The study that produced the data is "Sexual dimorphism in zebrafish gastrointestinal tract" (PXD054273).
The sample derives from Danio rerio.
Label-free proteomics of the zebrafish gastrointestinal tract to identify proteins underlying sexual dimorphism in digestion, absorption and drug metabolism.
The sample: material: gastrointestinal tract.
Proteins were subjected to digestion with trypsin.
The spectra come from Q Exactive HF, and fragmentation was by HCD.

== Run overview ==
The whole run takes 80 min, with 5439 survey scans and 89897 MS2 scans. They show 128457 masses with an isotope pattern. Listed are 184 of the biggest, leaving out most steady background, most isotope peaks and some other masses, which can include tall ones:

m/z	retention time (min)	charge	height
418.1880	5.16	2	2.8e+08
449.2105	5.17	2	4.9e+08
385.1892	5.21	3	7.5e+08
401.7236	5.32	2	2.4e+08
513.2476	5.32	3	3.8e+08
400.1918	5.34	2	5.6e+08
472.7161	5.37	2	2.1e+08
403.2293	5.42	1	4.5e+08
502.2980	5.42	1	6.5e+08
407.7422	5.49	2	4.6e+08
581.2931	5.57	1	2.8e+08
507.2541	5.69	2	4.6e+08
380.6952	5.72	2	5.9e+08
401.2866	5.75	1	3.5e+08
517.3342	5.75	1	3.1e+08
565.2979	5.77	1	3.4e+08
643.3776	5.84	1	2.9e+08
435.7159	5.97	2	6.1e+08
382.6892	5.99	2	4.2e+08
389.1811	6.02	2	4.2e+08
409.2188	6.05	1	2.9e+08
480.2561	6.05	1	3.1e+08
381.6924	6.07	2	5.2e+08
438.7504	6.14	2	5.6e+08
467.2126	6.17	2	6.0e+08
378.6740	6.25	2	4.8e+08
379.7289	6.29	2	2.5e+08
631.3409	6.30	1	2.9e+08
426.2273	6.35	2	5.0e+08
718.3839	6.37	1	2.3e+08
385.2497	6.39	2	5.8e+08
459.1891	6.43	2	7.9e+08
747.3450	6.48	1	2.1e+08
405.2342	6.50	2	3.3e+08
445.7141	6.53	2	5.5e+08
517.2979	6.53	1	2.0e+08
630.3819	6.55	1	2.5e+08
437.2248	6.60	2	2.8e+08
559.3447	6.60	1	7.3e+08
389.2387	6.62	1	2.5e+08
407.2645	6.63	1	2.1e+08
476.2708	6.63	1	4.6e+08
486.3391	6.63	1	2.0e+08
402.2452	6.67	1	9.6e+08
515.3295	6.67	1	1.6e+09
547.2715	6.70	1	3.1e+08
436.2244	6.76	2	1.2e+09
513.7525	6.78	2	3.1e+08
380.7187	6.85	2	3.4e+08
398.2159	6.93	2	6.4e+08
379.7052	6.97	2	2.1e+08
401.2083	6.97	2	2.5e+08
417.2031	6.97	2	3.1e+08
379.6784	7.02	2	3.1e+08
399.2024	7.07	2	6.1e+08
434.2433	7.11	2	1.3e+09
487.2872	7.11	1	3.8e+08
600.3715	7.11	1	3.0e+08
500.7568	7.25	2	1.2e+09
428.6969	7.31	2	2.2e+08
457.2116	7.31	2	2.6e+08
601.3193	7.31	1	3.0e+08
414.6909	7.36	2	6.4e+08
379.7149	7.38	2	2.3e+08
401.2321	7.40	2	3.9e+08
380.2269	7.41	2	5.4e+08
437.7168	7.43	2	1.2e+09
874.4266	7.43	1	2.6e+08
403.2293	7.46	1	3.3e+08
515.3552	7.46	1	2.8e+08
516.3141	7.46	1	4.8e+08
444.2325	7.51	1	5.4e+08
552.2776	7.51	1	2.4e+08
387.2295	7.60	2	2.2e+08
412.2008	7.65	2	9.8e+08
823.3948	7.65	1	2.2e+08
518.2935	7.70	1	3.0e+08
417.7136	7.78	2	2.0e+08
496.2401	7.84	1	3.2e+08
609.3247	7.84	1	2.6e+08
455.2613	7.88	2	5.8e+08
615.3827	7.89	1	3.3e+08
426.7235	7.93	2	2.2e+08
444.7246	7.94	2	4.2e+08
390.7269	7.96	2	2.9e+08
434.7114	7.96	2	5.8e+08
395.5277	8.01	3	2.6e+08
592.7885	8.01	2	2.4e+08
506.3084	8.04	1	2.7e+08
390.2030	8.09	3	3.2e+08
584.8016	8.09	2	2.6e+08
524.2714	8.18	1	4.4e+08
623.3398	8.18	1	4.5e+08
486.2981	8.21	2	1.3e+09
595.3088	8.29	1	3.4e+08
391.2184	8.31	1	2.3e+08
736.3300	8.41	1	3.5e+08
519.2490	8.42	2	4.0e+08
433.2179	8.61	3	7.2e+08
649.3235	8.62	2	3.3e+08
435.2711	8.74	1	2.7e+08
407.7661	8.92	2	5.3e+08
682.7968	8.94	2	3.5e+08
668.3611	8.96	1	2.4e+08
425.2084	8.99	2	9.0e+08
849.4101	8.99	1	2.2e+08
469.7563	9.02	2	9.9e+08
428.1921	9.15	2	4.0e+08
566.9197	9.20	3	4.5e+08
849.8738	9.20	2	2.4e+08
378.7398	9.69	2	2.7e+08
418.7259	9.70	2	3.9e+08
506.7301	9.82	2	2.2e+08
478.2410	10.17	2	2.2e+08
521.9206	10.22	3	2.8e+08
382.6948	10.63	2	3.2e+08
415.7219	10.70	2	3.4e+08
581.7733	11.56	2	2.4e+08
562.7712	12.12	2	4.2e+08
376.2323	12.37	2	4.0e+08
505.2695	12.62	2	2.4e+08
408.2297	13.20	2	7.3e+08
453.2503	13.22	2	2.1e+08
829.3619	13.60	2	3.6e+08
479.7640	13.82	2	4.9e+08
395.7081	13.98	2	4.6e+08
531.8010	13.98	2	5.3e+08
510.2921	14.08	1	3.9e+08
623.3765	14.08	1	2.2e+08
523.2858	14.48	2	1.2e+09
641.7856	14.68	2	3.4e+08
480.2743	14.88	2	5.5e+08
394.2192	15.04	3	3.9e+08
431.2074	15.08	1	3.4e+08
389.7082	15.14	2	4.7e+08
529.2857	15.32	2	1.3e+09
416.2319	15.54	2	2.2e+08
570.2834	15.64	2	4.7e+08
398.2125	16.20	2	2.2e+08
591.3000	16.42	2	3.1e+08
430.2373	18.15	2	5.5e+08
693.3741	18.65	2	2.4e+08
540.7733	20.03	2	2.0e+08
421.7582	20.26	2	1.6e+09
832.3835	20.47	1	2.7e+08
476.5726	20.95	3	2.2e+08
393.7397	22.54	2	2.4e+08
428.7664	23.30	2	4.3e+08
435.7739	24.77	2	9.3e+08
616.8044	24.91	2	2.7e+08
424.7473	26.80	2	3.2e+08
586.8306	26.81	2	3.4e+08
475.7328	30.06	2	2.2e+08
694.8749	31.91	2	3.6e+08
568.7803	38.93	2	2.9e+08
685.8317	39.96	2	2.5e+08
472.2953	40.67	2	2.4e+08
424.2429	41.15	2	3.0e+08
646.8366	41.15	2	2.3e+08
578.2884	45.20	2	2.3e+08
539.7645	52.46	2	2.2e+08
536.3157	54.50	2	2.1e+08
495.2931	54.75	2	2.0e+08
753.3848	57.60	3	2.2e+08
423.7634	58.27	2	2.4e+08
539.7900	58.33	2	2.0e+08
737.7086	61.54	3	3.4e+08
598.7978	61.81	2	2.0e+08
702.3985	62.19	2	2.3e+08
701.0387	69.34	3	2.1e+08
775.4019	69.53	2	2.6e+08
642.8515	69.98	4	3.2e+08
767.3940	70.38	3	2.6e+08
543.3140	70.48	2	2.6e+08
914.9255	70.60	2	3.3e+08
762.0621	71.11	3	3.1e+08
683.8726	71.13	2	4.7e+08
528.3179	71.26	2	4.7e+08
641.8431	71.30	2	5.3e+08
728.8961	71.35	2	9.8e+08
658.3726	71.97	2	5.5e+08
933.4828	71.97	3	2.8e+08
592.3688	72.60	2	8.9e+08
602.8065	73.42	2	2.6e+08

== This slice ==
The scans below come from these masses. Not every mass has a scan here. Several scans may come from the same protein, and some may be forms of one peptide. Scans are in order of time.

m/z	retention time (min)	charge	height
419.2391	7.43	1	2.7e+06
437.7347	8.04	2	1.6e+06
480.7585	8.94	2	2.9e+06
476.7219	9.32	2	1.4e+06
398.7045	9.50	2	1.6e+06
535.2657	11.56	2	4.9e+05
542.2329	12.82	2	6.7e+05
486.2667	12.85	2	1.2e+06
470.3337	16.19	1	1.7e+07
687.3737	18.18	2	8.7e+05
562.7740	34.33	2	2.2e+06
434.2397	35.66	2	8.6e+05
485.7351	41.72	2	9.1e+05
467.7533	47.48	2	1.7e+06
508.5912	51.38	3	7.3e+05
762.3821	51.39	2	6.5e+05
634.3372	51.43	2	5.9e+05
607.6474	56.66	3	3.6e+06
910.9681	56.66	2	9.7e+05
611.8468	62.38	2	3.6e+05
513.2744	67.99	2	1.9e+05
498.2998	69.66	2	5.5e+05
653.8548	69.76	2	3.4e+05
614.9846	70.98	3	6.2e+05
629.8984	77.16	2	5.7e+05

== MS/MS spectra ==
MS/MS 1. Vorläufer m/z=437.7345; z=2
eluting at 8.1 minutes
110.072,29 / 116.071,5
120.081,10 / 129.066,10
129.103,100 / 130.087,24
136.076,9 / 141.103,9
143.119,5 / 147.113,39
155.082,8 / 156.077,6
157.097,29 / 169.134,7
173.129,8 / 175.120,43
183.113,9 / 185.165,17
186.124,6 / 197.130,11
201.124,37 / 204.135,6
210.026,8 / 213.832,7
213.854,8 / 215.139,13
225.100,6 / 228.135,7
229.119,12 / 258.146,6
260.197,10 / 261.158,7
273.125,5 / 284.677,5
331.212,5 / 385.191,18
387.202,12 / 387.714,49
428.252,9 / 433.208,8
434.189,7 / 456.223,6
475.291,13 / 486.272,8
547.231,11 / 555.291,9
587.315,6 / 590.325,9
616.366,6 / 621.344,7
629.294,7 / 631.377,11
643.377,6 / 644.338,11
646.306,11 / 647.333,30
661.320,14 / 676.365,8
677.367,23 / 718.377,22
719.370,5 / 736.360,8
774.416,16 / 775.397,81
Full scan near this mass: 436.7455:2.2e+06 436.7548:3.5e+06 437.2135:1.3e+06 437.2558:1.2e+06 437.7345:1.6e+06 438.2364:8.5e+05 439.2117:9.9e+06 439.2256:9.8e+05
First choice: VGAGDSQIK - confident, 99%
Source protein: DNA mismatch repair protein (msh2, Q803R6)
What each peak is:
mz,ion
129.10,a2
775.40,y8
147.11,y1
647.33,y6
157.10,b2
130.09,y1-NH3
718.38,y7
475.29,y4
260.20,y2
228.14,b3

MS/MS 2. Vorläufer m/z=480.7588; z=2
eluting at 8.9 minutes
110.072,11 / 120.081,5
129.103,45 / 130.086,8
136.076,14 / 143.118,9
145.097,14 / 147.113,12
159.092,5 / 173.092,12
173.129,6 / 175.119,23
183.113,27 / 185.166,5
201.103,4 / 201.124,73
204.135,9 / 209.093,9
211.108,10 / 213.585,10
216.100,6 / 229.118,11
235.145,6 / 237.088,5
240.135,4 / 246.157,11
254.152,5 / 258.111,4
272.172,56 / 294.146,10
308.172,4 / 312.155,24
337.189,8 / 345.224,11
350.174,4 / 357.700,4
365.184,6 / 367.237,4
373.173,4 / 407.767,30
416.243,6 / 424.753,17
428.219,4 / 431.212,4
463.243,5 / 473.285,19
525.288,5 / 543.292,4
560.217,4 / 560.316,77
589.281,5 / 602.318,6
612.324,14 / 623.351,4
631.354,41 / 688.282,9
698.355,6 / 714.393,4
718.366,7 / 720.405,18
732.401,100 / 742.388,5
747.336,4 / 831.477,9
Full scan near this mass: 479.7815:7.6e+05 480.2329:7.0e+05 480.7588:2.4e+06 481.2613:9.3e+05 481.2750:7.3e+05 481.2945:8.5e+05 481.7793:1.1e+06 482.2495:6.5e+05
First choice: EVTASQVAR - confident, 99%
Source protein: CCR4-NOT transcription complex subunit 1 (cnot1, A1A5H6)
What each peak is:
mz,ion
732.40,y7
560.32,y5
201.12,a2
631.35,y6
312.16,b3-H2O
175.12,y1
473.29,y4
145.10,int TA-CO
173.09,int TA
246.16,y2
229.12,b2
345.22,y3
211.11,b2-H2O
831.48,y8
216.10,int SQ
416.24,y8++
543.29,y5-NH3
357.70,y7-H2O++
714.39,y7-H2O

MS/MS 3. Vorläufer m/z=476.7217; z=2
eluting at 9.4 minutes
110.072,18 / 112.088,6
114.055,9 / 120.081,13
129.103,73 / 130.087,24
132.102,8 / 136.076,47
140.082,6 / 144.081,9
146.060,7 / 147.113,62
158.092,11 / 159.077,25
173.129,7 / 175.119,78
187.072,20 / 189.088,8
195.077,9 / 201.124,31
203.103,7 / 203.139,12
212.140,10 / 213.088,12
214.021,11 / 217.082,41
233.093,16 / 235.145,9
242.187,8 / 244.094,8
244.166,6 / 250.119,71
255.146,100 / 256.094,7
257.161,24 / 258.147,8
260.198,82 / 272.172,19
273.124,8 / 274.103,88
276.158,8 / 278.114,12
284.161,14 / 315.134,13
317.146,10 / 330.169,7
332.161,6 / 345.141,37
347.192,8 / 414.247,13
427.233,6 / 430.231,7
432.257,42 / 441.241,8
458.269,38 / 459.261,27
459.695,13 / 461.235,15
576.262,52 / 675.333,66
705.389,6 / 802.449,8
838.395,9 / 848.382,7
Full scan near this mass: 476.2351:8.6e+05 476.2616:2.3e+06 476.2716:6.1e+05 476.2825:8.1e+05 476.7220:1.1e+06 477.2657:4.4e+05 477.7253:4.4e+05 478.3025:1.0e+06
First choice: NYVDNAEK - confident, 99%
Source protein: Dedicator of cytokinesis protein 1 isoform X1 (dock1, A0AC58GW59)
What each peak is:
mz,ion
129.10,y1-H2O
250.12,a2
675.33,y6
147.11,y1
576.26,y5
136.08,imm Y
130.09,y1-NH3
461.24,y4
278.11,b2
838.40,y7
276.16,y2
347.19,y3
258.15,y2-H2O
330.17,y3-NH3

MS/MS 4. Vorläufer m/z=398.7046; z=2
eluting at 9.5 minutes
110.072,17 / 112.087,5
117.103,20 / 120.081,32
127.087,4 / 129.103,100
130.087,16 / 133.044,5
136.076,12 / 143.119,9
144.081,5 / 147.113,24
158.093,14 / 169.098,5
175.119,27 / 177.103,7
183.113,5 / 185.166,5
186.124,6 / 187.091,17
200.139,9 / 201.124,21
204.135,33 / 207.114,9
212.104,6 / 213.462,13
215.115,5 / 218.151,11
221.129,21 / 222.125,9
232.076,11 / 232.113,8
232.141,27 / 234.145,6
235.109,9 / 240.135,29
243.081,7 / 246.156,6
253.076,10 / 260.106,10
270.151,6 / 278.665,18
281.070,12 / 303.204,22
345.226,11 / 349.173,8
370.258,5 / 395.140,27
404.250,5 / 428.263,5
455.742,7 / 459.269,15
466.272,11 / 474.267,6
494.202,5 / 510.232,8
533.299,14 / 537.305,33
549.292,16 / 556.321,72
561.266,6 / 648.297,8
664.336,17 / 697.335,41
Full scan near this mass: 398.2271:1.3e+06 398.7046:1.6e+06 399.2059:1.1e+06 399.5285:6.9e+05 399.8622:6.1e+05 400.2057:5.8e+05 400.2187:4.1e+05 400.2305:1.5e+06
First choice: VC(+57.02)AYVGK - confident, 99%
Source protein: Exocyst complex component 5 (exoc5, B0BLY0)
What each peak is:
mz,ion
129.10,y1-H2O
697.34,y6
537.31,y5
204.14,y2
395.14,int C(+57.02)AY
147.11,y1
303.20,y3
130.09,y1-NH3
136.08,imm Y
466.27,y4
260.11,b2
349.17,y6++
232.11,a2
186.12,y2-H2O
133.04,imm C(cam)

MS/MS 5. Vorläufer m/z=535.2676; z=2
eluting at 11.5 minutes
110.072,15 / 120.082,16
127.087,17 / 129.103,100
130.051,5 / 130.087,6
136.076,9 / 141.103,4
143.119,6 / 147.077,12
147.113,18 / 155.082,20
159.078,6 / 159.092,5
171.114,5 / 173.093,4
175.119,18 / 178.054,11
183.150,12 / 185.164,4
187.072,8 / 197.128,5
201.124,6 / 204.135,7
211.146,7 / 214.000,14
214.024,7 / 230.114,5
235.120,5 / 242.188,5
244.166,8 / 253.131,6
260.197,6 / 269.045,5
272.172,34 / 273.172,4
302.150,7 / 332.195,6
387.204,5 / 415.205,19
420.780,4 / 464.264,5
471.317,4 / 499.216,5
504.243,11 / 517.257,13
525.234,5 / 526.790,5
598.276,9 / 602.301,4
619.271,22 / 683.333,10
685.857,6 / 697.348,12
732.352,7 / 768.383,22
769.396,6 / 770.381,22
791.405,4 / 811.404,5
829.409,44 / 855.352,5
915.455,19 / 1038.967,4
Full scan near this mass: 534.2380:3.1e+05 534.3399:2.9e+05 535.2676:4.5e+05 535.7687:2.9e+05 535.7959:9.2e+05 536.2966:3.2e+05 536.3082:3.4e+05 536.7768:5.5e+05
First choice: DAIPASQDPR - probable, 90%
Source protein: Mitochondrial 2-oxodicarboxylate carrier (slc25a21, Q08C83)
What each peak is:
mz,ion
272.17,y2
770.38,y7
175.12,y1
683.33,b7
187.07,b2
159.08,a2

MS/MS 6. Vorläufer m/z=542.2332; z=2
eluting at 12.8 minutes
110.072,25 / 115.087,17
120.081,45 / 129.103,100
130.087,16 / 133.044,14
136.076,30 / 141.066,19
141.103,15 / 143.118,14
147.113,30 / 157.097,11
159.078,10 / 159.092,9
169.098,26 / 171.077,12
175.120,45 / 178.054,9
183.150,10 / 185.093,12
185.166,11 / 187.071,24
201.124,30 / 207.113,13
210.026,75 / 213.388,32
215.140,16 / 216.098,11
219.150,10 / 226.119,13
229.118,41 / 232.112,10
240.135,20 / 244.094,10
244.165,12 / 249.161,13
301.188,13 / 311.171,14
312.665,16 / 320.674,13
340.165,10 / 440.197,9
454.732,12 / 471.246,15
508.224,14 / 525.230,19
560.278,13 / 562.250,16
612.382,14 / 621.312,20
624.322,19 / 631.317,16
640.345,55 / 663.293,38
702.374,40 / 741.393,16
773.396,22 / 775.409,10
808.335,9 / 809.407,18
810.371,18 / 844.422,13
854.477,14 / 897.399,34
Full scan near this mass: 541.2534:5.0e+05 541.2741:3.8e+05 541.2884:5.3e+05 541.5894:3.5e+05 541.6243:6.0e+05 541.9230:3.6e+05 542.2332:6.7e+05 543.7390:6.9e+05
First choice: ADSFTEEER - confident, 99%
Source protein: GTPase IMAP family member 8-like (si:dkey-88j15.3, A0A140LGH1)
What each peak is:
mz,ion
120.08,imm F
175.12,y1
663.29,y5
897.40,y7
187.07,b2
810.37,y6
562.25,y4
159.08,a2
440.20,y7-H2O++

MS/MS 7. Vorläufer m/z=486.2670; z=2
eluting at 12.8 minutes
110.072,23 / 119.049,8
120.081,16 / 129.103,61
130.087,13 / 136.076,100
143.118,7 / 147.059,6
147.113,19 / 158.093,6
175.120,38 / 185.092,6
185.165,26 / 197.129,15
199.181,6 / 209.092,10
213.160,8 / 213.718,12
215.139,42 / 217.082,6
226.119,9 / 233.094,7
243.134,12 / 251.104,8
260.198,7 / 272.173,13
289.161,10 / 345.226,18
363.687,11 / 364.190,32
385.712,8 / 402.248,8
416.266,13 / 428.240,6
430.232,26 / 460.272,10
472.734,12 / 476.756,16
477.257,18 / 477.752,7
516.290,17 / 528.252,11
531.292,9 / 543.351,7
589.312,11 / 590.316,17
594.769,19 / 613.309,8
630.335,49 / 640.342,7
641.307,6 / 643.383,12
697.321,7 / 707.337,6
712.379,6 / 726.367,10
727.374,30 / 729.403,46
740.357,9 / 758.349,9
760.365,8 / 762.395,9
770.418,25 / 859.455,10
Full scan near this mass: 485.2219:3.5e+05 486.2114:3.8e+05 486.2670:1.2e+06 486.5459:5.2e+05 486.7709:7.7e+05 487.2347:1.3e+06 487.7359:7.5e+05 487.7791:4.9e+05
First choice: EIVNNINR - confident, 99%
Source protein: DNA topoisomerase 2 (top2b, Q1LUT2)
What each peak is:
mz,ion
630.34,y5
729.40,y6
215.14,a2
175.12,y1
516.29,y4
243.13,b2
289.16,y2
402.25,y3
613.31,y5-NH3
477.75,parent-NH3++
158.09,y1-NH3
712.38,y6-NH3

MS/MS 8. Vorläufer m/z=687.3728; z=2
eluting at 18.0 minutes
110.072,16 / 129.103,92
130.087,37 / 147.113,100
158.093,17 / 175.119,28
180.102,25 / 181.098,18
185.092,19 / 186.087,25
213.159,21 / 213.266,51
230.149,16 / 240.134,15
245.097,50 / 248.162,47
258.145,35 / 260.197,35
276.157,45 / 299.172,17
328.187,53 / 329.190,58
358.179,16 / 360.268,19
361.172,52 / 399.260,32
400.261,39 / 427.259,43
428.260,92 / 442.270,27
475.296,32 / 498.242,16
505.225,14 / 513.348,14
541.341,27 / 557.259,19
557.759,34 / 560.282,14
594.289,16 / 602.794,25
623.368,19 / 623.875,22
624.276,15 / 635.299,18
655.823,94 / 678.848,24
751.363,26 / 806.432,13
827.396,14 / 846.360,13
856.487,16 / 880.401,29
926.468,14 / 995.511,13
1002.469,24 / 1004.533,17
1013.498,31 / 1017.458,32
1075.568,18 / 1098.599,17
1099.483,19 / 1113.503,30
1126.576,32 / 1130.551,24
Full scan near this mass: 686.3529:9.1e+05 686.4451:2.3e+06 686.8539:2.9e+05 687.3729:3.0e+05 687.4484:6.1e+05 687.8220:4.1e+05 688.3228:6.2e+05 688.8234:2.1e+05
First choice: NALAGRDEVSLTK - confident, 99%
Source protein: U3 small nucleolar RNA-associated protein 15 homolog (utp15, Q7ZW33)
What each peak is:
mz,ion
147.11,y1
129.10,y1-H2O
248.16,y2
130.09,y1-NH3
1126.58,b11
1013.50,b10
186.09,b2
678.85,parent-NH3++
1075.57,y10
1004.53,y9
158.09,a2
299.17,b3
230.15,y2-H2O
498.24,b10-H2O++
926.47,b9
827.40,b8

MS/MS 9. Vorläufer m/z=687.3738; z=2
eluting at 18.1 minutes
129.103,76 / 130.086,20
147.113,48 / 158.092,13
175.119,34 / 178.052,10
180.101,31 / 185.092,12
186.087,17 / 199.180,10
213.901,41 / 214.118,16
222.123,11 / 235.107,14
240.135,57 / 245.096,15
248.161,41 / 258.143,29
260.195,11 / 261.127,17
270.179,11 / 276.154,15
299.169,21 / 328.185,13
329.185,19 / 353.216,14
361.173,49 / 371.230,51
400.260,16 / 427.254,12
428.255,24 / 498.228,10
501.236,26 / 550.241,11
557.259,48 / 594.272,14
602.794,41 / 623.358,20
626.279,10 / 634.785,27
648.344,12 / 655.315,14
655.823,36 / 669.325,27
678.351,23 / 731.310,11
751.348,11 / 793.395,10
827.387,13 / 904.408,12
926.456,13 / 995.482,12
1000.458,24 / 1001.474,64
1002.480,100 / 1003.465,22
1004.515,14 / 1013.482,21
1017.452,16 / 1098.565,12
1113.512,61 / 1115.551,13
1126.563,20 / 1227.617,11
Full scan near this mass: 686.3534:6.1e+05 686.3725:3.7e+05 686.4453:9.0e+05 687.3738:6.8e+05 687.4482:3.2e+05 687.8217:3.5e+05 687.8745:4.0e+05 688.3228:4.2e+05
The same precursor as scan 8 and at about the same time. The peaks in common include scan 8's b3, b8, b9, b10, b11, y1, y2 and y9.
First choice: NALAGRDEVSLTK - confident, 99%
Source protein: U3 small nucleolar RNA-associated protein 15 homolog (utp15, Q7ZW33)
What each peak is:
mz,ion
147.11,y1
248.16,y2
678.35,parent-H2O++
1013.48,b10
299.17,b3
1126.56,b11
130.09,y1-NH3
186.09,b2
1004.52,y9
827.39,b8
158.09,a2
926.46,b9
995.48,b10-H2O
1227.62,b12

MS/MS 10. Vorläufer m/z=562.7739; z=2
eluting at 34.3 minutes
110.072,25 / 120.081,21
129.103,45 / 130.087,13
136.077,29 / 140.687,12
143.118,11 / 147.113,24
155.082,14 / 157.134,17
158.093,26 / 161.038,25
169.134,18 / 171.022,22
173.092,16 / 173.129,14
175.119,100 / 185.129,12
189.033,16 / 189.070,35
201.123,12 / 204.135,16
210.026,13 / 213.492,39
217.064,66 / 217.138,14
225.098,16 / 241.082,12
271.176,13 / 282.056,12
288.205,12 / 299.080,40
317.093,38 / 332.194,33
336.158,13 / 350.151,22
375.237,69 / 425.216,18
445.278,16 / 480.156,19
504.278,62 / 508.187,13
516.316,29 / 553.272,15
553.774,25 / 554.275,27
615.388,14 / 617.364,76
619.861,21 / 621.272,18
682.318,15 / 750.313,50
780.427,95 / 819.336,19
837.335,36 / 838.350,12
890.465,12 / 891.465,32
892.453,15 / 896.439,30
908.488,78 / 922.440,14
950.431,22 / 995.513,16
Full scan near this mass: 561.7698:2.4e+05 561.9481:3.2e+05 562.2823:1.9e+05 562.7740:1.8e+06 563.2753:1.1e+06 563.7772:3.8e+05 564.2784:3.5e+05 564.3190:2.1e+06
First choice: M(+15.99)S(-18.01)QYLESLR - probable, 90%
Source protein: NADH-cytochrome b5 reductase (cyb5r1, Q7ZVF8)
What each peak is:
mz,ion
175.12,y1
780.43,y6
908.49,y7
617.36,y5
375.24,y3
217.06,b2
504.28,y4
750.31,b6
189.07,a2
891.47,y7-NH3
136.08,imm Y
554.28,parent-H2O++ isotope
158.09,y1-NH3
553.77,parent-H2O++
950.43,b8
819.34,b7-H2O
621.27,b5
922.44,a8
173.13,int SL-CO
508.19,b4
271.18,y2-NH3
201.12,int SL
288.21,y2

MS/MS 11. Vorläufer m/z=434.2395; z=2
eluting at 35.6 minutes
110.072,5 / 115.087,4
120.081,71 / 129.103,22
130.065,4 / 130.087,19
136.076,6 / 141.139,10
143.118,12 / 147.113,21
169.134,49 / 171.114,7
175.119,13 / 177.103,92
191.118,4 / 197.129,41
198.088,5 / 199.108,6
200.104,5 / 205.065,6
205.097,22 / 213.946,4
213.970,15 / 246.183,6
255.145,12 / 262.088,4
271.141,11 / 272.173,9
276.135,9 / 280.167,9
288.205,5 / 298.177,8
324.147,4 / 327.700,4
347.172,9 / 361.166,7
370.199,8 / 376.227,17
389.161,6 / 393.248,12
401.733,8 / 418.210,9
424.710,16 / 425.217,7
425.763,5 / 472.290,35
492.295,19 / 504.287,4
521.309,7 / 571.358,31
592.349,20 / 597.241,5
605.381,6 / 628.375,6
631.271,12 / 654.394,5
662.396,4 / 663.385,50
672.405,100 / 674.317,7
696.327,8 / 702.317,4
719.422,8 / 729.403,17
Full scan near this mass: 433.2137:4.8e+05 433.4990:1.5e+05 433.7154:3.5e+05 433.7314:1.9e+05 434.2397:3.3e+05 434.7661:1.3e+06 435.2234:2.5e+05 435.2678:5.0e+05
First choice: GFAAQFVK - confident, 99%
Source protein: CCR4-NOT transcription complex subunit 1 (cnot1, A1A5H6)
What each peak is:
mz,ion
177.10,a2
120.08,imm F
663.39,y6
205.10,b2
129.10,y1-H2O
147.11,y1
592.35,y5
130.09,y1-NH3
376.23,y3-NH3
393.25,y3
271.14,int AAQ
418.21,int FAAQ
347.17,b4
276.14,b3
521.31,y4
246.18,y2
504.29,y4-NH3

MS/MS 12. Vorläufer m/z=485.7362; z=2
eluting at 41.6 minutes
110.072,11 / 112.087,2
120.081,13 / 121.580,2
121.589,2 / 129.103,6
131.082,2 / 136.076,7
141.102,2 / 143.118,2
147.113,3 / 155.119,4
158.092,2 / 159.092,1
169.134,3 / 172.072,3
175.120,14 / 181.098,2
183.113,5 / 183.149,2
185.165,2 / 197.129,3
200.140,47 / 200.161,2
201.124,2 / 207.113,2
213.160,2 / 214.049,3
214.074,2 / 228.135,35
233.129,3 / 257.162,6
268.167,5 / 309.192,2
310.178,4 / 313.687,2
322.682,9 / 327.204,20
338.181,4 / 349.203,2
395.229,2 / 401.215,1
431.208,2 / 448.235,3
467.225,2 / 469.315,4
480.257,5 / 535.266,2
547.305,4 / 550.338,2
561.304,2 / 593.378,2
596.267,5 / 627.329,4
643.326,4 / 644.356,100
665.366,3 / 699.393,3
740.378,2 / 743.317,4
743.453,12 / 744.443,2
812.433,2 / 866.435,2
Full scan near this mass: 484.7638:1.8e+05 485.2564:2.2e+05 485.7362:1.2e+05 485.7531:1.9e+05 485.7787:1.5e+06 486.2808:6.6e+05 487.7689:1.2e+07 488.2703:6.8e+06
First choice: NLFEEYR - likely, 80%
Source protein: CCR4-NOT transcription complex subunit 1 (cnot1, A1A5H6), if the peptide is right
What each peak is:
mz,ion
200.14,a2
228.14,b2
175.12,y1
120.08,imm F
136.08,imm Y
596.27,y4
338.18,y2
158.09,y1-NH3
467.23,y3
112.09,imm R-NH3
Likely also present: NLVPVLC(+57.02)R (2+, m/z 485.78): b3 327.20, y3 448.24, y4 547.31, y5 644.36

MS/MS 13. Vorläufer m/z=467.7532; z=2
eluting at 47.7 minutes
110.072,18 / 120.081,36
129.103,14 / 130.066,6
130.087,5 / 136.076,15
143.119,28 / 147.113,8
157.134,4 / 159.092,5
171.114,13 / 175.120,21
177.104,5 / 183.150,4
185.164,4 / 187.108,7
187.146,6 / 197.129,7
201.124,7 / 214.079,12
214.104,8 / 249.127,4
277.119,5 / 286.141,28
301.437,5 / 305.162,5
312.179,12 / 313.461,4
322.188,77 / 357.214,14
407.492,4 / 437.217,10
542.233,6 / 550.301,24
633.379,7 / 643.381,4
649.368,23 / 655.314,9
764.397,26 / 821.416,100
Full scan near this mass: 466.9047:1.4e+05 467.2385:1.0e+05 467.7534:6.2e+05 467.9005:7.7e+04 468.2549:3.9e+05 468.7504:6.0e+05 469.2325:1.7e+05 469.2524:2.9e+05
First choice: IGDVIDFR - confident, 99%
Source protein: NADH-cytochrome b5 reductase (cyb5r1, Q7ZVF8)
What each peak is:
mz,ion
821.42,y7
322.19,y2
120.08,imm F
286.14,b3
143.12,a2
764.40,y6
550.30,y4
649.37,y5
175.12,y1
171.11,b2
437.22,y3
305.16,y2-NH3

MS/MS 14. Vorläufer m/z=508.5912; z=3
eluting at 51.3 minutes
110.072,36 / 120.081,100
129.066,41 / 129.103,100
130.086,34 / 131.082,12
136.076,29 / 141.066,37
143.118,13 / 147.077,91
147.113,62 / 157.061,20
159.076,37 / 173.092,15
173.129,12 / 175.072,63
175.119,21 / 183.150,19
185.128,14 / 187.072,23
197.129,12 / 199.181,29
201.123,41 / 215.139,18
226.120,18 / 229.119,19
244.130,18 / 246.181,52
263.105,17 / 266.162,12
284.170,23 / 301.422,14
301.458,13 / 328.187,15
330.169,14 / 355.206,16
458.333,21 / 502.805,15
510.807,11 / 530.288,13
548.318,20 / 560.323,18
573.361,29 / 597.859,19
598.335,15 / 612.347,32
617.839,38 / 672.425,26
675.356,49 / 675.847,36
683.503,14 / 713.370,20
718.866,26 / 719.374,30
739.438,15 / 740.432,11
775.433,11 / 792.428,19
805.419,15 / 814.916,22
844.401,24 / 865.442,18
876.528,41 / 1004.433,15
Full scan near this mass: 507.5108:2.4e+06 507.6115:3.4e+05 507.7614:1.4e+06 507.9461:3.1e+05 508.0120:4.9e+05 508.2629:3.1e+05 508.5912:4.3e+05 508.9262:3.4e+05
First choice: SSDDDKGFVDLVVK - confident, 99%
Source protein: NADH-cytochrome b5 reductase (cyb5r1, Q7ZVF8)
What each peak is:
mz,ion
120.08,imm F
129.10,y1-H2O
147.08,a2
175.07,b2
147.11,y1
246.18,y2
675.36,y12++
876.53,y8
201.12,int DL-CO
617.84,y11++
130.09,y1-NH3
719.37,y13++ isotope
573.36,y5
672.43,y6
718.87,y13++
458.33,y4
157.06,b2-H2O
229.12,int DL
244.13,int DK
560.32,y10++
328.19,int VDL
502.81,y9++
173.13,y3++

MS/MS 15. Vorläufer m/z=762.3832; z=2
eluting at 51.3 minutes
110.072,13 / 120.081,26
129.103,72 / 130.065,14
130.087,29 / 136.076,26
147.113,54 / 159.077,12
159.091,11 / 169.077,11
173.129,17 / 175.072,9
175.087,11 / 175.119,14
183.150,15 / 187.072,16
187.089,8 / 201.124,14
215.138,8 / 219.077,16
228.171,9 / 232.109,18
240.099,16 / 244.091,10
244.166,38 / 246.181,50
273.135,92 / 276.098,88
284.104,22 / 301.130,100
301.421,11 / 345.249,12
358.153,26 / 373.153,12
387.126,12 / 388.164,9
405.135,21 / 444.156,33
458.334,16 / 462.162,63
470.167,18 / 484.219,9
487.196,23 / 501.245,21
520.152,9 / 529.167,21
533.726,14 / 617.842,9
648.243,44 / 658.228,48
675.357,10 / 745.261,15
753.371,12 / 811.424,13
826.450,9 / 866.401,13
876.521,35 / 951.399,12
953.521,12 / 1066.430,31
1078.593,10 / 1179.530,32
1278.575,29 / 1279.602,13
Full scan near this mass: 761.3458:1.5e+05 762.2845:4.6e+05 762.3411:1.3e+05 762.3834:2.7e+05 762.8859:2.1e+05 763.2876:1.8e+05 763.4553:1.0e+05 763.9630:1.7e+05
Same neutral mass as scan 14, at another charge and at about the same time. Recurring here: that scan's b2, y1, y2, y4, y8, y11++ and y12++.
First choice: SSDDDKGFVDLVVK - confident, 99%
Source protein: NADH-cytochrome b5 reductase (cyb5r1, Q7ZVF8)
What each peak is:
mz,ion
129.10,y1-H2O
147.11,y1
246.18,y2
648.24,b6
876.52,y8
1179.53,b11
1066.43,b10
130.09,y1-NH3
1278.58,b12
120.08,imm F
458.33,y4
533.73,b10++
951.40,b9
753.37,parent-H2O++
345.25,y3
675.36,y12++
175.07,b2
228.17,y2-H2O
520.15,b5
617.84,y11++

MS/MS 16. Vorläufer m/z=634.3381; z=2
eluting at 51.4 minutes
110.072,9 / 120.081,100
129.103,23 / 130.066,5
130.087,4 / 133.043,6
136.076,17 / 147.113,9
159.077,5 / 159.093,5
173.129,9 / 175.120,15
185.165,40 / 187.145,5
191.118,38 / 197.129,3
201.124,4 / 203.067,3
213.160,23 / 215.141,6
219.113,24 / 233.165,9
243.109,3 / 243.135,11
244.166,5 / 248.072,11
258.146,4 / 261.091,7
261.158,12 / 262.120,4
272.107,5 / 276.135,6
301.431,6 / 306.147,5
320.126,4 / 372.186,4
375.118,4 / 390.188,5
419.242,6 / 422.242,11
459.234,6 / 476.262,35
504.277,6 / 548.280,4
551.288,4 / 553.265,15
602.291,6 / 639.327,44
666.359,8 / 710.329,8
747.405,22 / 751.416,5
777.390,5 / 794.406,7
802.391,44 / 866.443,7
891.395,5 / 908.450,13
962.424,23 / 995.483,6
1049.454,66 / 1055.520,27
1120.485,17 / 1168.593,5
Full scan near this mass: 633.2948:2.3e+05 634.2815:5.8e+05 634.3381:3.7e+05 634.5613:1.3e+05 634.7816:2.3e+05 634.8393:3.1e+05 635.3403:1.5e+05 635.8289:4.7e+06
First choice: VLFNQLYENK - confident, 99%
Source protein: Dedicator of cytokinesis protein 1 isoform X1 (dock1, A0AC58GW59)
What each peak is:
mz,ion
120.08,imm F
185.17,a2
1055.52,y8
129.10,y1-H2O
213.16,b2
136.08,imm Y
553.27,y4
908.45,y7
261.16,y2
147.11,y1
794.41,y6
1168.59,y9
130.09,y1-NH3
372.19,y3-H2O
Likely also present: FASC(+57.02)YYGPFR (2+, m/z 634.28): y1 175.12, b2 219.11, b3 306.15, y3 419.24, y4 476.26, y5 639.33, y6 802.39, y7 962.42, y8 1049.45, y9 1120.49

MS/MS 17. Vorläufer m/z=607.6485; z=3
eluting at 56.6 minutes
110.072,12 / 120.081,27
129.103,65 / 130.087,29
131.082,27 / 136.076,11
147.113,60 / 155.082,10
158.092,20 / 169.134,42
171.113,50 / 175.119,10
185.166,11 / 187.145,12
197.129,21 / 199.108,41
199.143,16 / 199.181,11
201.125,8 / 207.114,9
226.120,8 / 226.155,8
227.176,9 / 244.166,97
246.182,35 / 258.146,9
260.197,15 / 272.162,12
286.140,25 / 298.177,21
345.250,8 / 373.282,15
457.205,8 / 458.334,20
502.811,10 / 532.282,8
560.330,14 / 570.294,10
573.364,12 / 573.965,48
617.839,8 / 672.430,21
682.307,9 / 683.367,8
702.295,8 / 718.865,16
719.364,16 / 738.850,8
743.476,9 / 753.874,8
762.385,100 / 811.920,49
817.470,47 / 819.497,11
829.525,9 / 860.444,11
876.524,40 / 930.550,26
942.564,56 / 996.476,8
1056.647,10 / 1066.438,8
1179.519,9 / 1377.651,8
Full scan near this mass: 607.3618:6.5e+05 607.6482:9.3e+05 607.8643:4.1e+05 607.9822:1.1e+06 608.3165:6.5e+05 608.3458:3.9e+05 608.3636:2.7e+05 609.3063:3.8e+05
Against scan 15, this peptide measures about 297.17 Da heavier. Shared peaks include that scan's y1, y2, y3, y4, y8 and y11++. Moved by the same mass, divided by the ion's charge: that scan's b10++ to 682.31 (b13++ here).
First choice: TPVSSDDDKGFVDLVVK - confident, 99%
Source protein: NADH-cytochrome b5 reductase (cyb5r1, Q7ZVF8)
What each peak is:
mz,ion
762.39,y14++
129.10,y1-H2O
147.11,y1
171.11,a2
811.92,y15++
573.97,y16+++
169.13,int PV-CO
199.11,b2
876.52,y8
246.18,y2
130.09,y1-NH3
120.08,imm F
197.13,int PV
298.18,b3
672.43,y6
458.33,y4
199.14,int VV
719.36,y13++ isotope
718.87,y13++
560.33,y10++
573.36,y5
819.50,y7
860.44,y16++
502.81,y9++
682.31,b13++
753.87,y14-NH3++
345.25,y3
738.85,b14++
617.84,y11++
702.30,b7

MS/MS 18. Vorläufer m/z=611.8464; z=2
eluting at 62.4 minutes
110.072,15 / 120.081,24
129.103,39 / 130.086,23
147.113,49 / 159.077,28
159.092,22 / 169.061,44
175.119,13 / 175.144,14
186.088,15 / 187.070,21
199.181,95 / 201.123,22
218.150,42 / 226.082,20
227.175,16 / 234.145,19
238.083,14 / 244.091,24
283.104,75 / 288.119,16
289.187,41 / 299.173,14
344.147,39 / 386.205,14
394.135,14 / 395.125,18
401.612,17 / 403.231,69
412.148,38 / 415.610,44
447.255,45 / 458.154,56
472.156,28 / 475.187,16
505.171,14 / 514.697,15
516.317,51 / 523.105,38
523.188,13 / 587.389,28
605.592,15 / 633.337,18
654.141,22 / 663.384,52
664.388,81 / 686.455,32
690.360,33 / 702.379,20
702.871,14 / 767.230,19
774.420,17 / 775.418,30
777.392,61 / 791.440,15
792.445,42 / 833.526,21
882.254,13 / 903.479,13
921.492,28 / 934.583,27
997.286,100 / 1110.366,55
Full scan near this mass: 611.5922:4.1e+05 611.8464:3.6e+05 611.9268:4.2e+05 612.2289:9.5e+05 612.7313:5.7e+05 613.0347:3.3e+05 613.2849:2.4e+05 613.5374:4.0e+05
First choice: TGETFVTLVVR with an M+1 precursor - probable, 90%
Source protein: Dedicator of cytokinesis protein 1 isoform X1 (dock1, A0AC58GW59)
What each peak is:
mz,ion
686.46,y6
159.08,b2
587.39,y5
120.08,imm F
833.53,y7
288.12,b3
175.12,y1

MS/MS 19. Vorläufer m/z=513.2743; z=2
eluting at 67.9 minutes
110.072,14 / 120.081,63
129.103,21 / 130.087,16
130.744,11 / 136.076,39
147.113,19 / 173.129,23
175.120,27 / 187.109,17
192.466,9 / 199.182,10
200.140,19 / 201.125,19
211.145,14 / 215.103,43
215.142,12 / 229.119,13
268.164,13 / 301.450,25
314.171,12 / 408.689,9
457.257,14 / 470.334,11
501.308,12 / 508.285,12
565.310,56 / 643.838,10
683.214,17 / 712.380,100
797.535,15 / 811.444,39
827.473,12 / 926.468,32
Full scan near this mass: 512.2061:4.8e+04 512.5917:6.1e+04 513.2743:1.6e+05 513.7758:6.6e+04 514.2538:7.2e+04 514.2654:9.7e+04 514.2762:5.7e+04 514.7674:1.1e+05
First choice: VDVFGFVSR - confident, 99%
Source protein: a variant or close relative of Receptor-type tyrosine-protein phosphatase alpha (ptpra, F1QE38)
What each peak is:
mz,ion
712.38,y6
120.08,imm F
565.31,y5
215.10,b2
811.44,y7
926.47,y8
175.12,y1
187.11,a2
508.29,y4
314.17,b3

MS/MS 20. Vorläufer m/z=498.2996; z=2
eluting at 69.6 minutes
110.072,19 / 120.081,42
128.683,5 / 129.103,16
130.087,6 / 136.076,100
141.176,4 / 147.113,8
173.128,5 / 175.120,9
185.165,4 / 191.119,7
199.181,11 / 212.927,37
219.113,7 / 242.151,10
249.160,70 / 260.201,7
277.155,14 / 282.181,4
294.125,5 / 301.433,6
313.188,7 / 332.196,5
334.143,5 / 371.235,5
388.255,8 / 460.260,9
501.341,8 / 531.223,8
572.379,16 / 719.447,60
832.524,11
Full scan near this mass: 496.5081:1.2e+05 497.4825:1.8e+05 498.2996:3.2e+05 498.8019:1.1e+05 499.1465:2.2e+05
First choice: YLFALQIK - confident, 99%
Source protein: FERM, ARHGEF and pleckstrin domain-containing protein 1 (farp1, A0A8M6Z6P5)
What each peak is:
mz,ion
136.08,imm Y
249.16,a2
719.45,y6
120.08,imm F
129.10,y1-H2O
572.38,y5
277.16,b2
832.52,y7
242.15,int LQ
460.26,int FALQ
147.11,y1
501.34,y4
388.26,y3
219.11,int FA
313.19,int ALQ
191.12,int FA-CO
260.20,y2
130.09,y1-NH3
332.20,int LFA

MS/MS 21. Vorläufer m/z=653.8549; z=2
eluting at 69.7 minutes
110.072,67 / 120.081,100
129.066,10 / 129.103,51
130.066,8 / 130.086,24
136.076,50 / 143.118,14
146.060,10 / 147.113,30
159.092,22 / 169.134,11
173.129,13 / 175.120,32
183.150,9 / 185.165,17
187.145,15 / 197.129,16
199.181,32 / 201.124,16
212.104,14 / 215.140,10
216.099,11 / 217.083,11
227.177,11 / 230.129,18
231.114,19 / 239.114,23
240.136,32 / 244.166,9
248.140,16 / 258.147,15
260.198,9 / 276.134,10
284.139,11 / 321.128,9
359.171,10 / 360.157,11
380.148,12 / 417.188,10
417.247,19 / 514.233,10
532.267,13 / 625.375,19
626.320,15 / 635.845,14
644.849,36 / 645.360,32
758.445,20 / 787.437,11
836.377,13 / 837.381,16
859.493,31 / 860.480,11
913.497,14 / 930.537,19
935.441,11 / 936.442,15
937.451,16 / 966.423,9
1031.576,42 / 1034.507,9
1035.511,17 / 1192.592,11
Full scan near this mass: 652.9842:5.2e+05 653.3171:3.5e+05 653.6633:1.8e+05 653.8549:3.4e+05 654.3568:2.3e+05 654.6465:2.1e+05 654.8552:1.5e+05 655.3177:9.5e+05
First choice: QFTATLLDLER - confident, 99%
Source protein: E3 ubiquitin-protein ligase MYCBP2 (mycbp2, F1RD40)
What each peak is:
mz,ion
120.08,imm F
1031.58,y9
644.85,parent-H2O++
645.36,y5
175.12,y1
859.49,y7
758.45,y6
417.25,y3
930.54,y8
248.14,a2
913.50,y8-NH3
532.27,y4
360.16,b3-NH3
359.17,b3-H2O
276.13,b2

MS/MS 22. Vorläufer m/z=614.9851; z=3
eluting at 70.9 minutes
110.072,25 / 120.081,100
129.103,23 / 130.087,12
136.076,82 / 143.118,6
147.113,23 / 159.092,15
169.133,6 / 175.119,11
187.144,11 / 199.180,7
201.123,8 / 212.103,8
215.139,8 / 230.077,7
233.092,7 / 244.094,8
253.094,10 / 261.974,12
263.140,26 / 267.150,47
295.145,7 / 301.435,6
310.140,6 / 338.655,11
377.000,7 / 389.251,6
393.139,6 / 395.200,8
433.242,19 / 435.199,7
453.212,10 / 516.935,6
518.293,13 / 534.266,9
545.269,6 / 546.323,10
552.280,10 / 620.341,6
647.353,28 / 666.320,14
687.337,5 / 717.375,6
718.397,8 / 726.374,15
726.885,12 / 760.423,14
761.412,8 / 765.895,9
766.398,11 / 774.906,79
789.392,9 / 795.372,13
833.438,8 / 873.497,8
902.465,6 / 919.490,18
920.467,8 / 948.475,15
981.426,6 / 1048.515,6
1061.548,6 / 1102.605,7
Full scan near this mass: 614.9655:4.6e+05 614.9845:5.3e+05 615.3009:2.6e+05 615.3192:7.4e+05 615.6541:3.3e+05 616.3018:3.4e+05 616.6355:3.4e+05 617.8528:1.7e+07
First choice: FFPPDHTQLLEELTR - confident, 99%
Source protein: FERM, ARHGEF and pleckstrin domain-containing protein 1 (farp1, A0A8M6Z6P5)
What each peak is:
mz,ion
120.08,imm F
774.91,y13++
267.15,a2
110.07,imm H
726.37,y12++
760.42,y6
518.29,y4
766.40,y13-NH3++
175.12,y1
765.90,y13-H2O++
873.50,y7
295.15,b2
1102.61,y9
717.38,y12-H2O++
310.14,int PPD
389.25,y3
620.34,y10++
516.94,y13+++
Likely also present: HDLSVNEEGSQTISAQK (3+, m/z 614.97): y1 147.11, b2 253.09, y4 433.24, b4 453.21, y5 546.32, b5 552.28, b6 666.32, y9 919.49, b9 981.43

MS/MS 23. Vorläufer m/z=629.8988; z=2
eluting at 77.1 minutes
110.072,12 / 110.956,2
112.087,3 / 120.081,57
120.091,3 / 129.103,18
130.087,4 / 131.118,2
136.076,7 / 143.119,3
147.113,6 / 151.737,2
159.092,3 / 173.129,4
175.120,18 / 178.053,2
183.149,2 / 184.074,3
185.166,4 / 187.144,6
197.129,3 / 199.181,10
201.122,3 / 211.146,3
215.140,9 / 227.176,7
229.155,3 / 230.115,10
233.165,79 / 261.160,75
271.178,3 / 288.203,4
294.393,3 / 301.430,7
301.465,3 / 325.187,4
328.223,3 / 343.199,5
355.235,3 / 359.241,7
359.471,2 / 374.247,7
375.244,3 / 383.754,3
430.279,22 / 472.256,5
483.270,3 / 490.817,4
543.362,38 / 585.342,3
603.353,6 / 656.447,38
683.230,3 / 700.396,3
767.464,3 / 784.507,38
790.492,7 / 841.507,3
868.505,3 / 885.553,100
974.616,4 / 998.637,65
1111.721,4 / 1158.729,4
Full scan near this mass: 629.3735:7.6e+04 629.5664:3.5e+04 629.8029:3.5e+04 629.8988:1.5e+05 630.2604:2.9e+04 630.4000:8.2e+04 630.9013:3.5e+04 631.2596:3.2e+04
First choice: FLITQILAALR - confident, 99%
Source protein: Serine/threonine-protein kinase (prkd2, A0A8M9PLD4)
What each peak is:
mz,ion
885.55,y8
233.17,a2
261.16,b2
998.64,y9
120.08,imm F
543.36,y5
656.45,y6
784.51,y7
430.28,y4
175.12,y1
199.18,int LI-CO
230.12,int TQ
215.14,int IT
359.24,y3
374.25,b3
227.18,int LI
187.14,int IT-CO
603.35,b5
343.20,int ITQ
288.20,y2
325.19,int ITQ-H2O
490.82,y9-H2O++
1111.72,y10
585.34,b5-H2O
355.24,int QIL
328.22,int LIT
271.18,y2-NH3
197.13,int IT-H2O
112.09,imm R-NH3

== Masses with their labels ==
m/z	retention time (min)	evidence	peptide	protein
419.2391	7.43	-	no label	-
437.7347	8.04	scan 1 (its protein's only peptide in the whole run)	VGAGDSQIK	msh2 (rests on one peptide)
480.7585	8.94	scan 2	EVTASQVAR	cnot1
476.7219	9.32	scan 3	NYVDNAEK	dock1
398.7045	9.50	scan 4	VC(+57.02)AYVGK	exoc5
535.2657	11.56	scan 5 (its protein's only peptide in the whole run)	DAIPASQDPR	slc25a21 (rests on one peptide)
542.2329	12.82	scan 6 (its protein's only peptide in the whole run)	ADSFTEEER	si:dkey-88j15.3 (rests on one peptide)
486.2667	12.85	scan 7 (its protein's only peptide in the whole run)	EIVNNINR	top2b (rests on one peptide)
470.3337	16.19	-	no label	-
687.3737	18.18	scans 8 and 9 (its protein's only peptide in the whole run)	NALAGRDEVSLTK	utp15 (rests on one peptide)
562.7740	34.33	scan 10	M(+15.99)S(-18.01)QYLESLR	cyb5r1
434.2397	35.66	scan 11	GFAAQFVK	cnot1
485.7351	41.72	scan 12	NLFEEYR (uncertain)	cnot1, if the peptide is right
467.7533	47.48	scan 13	IGDVIDFR	cyb5r1
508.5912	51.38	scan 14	SSDDDKGFVDLVVK	cyb5r1
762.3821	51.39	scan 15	SSDDDKGFVDLVVK	cyb5r1
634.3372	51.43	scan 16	VLFNQLYENK	dock1
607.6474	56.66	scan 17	TPVSSDDDKGFVDLVVK	cyb5r1
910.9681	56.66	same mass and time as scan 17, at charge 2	TPVSSDDDKGFVDLVVK	cyb5r1
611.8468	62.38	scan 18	TGETFVTLVVR with an M+1 precursor	dock1
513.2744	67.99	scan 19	VDVFGFVSR	a variant or close relative of ptpra
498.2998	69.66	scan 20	YLFALQIK	farp1
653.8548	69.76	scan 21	QFTATLLDLER	mycbp2
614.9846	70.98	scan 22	FFPPDHTQLLEELTR	farp1
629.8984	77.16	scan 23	FLITQILAALR	prkd2

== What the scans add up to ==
- Scans 2 and 11: 2 peptides of CCR4-NOT transcription complex subunit 1 (cnot1, A1A5H6). These scans cover residues 143-150 and 284-292 of its 2374 residues. Scan 12 may belong here too.
- Scans 3, 16 and 18: 3 peptides of Dedicator of cytokinesis protein 1 isoform X1 (dock1, A0AC58GW59). These scans cover residues 739-746, 770-779 and 1182-1192 of its 1886 residues.
- Scans 10, 13, 14, 15 and 17: 4 peptides of NADH-cytochrome b5 reductase (cyb5r1, Q7ZVF8). These scans cover residues 98-114 and 130-146 of its 304 residues.
- Scans 20 and 22: 2 peptides of FERM, ARHGEF and pleckstrin domain-containing protein 1 (farp1, A0A8M6Z6P5). These scans cover residues 120-142 of its 1041 residues.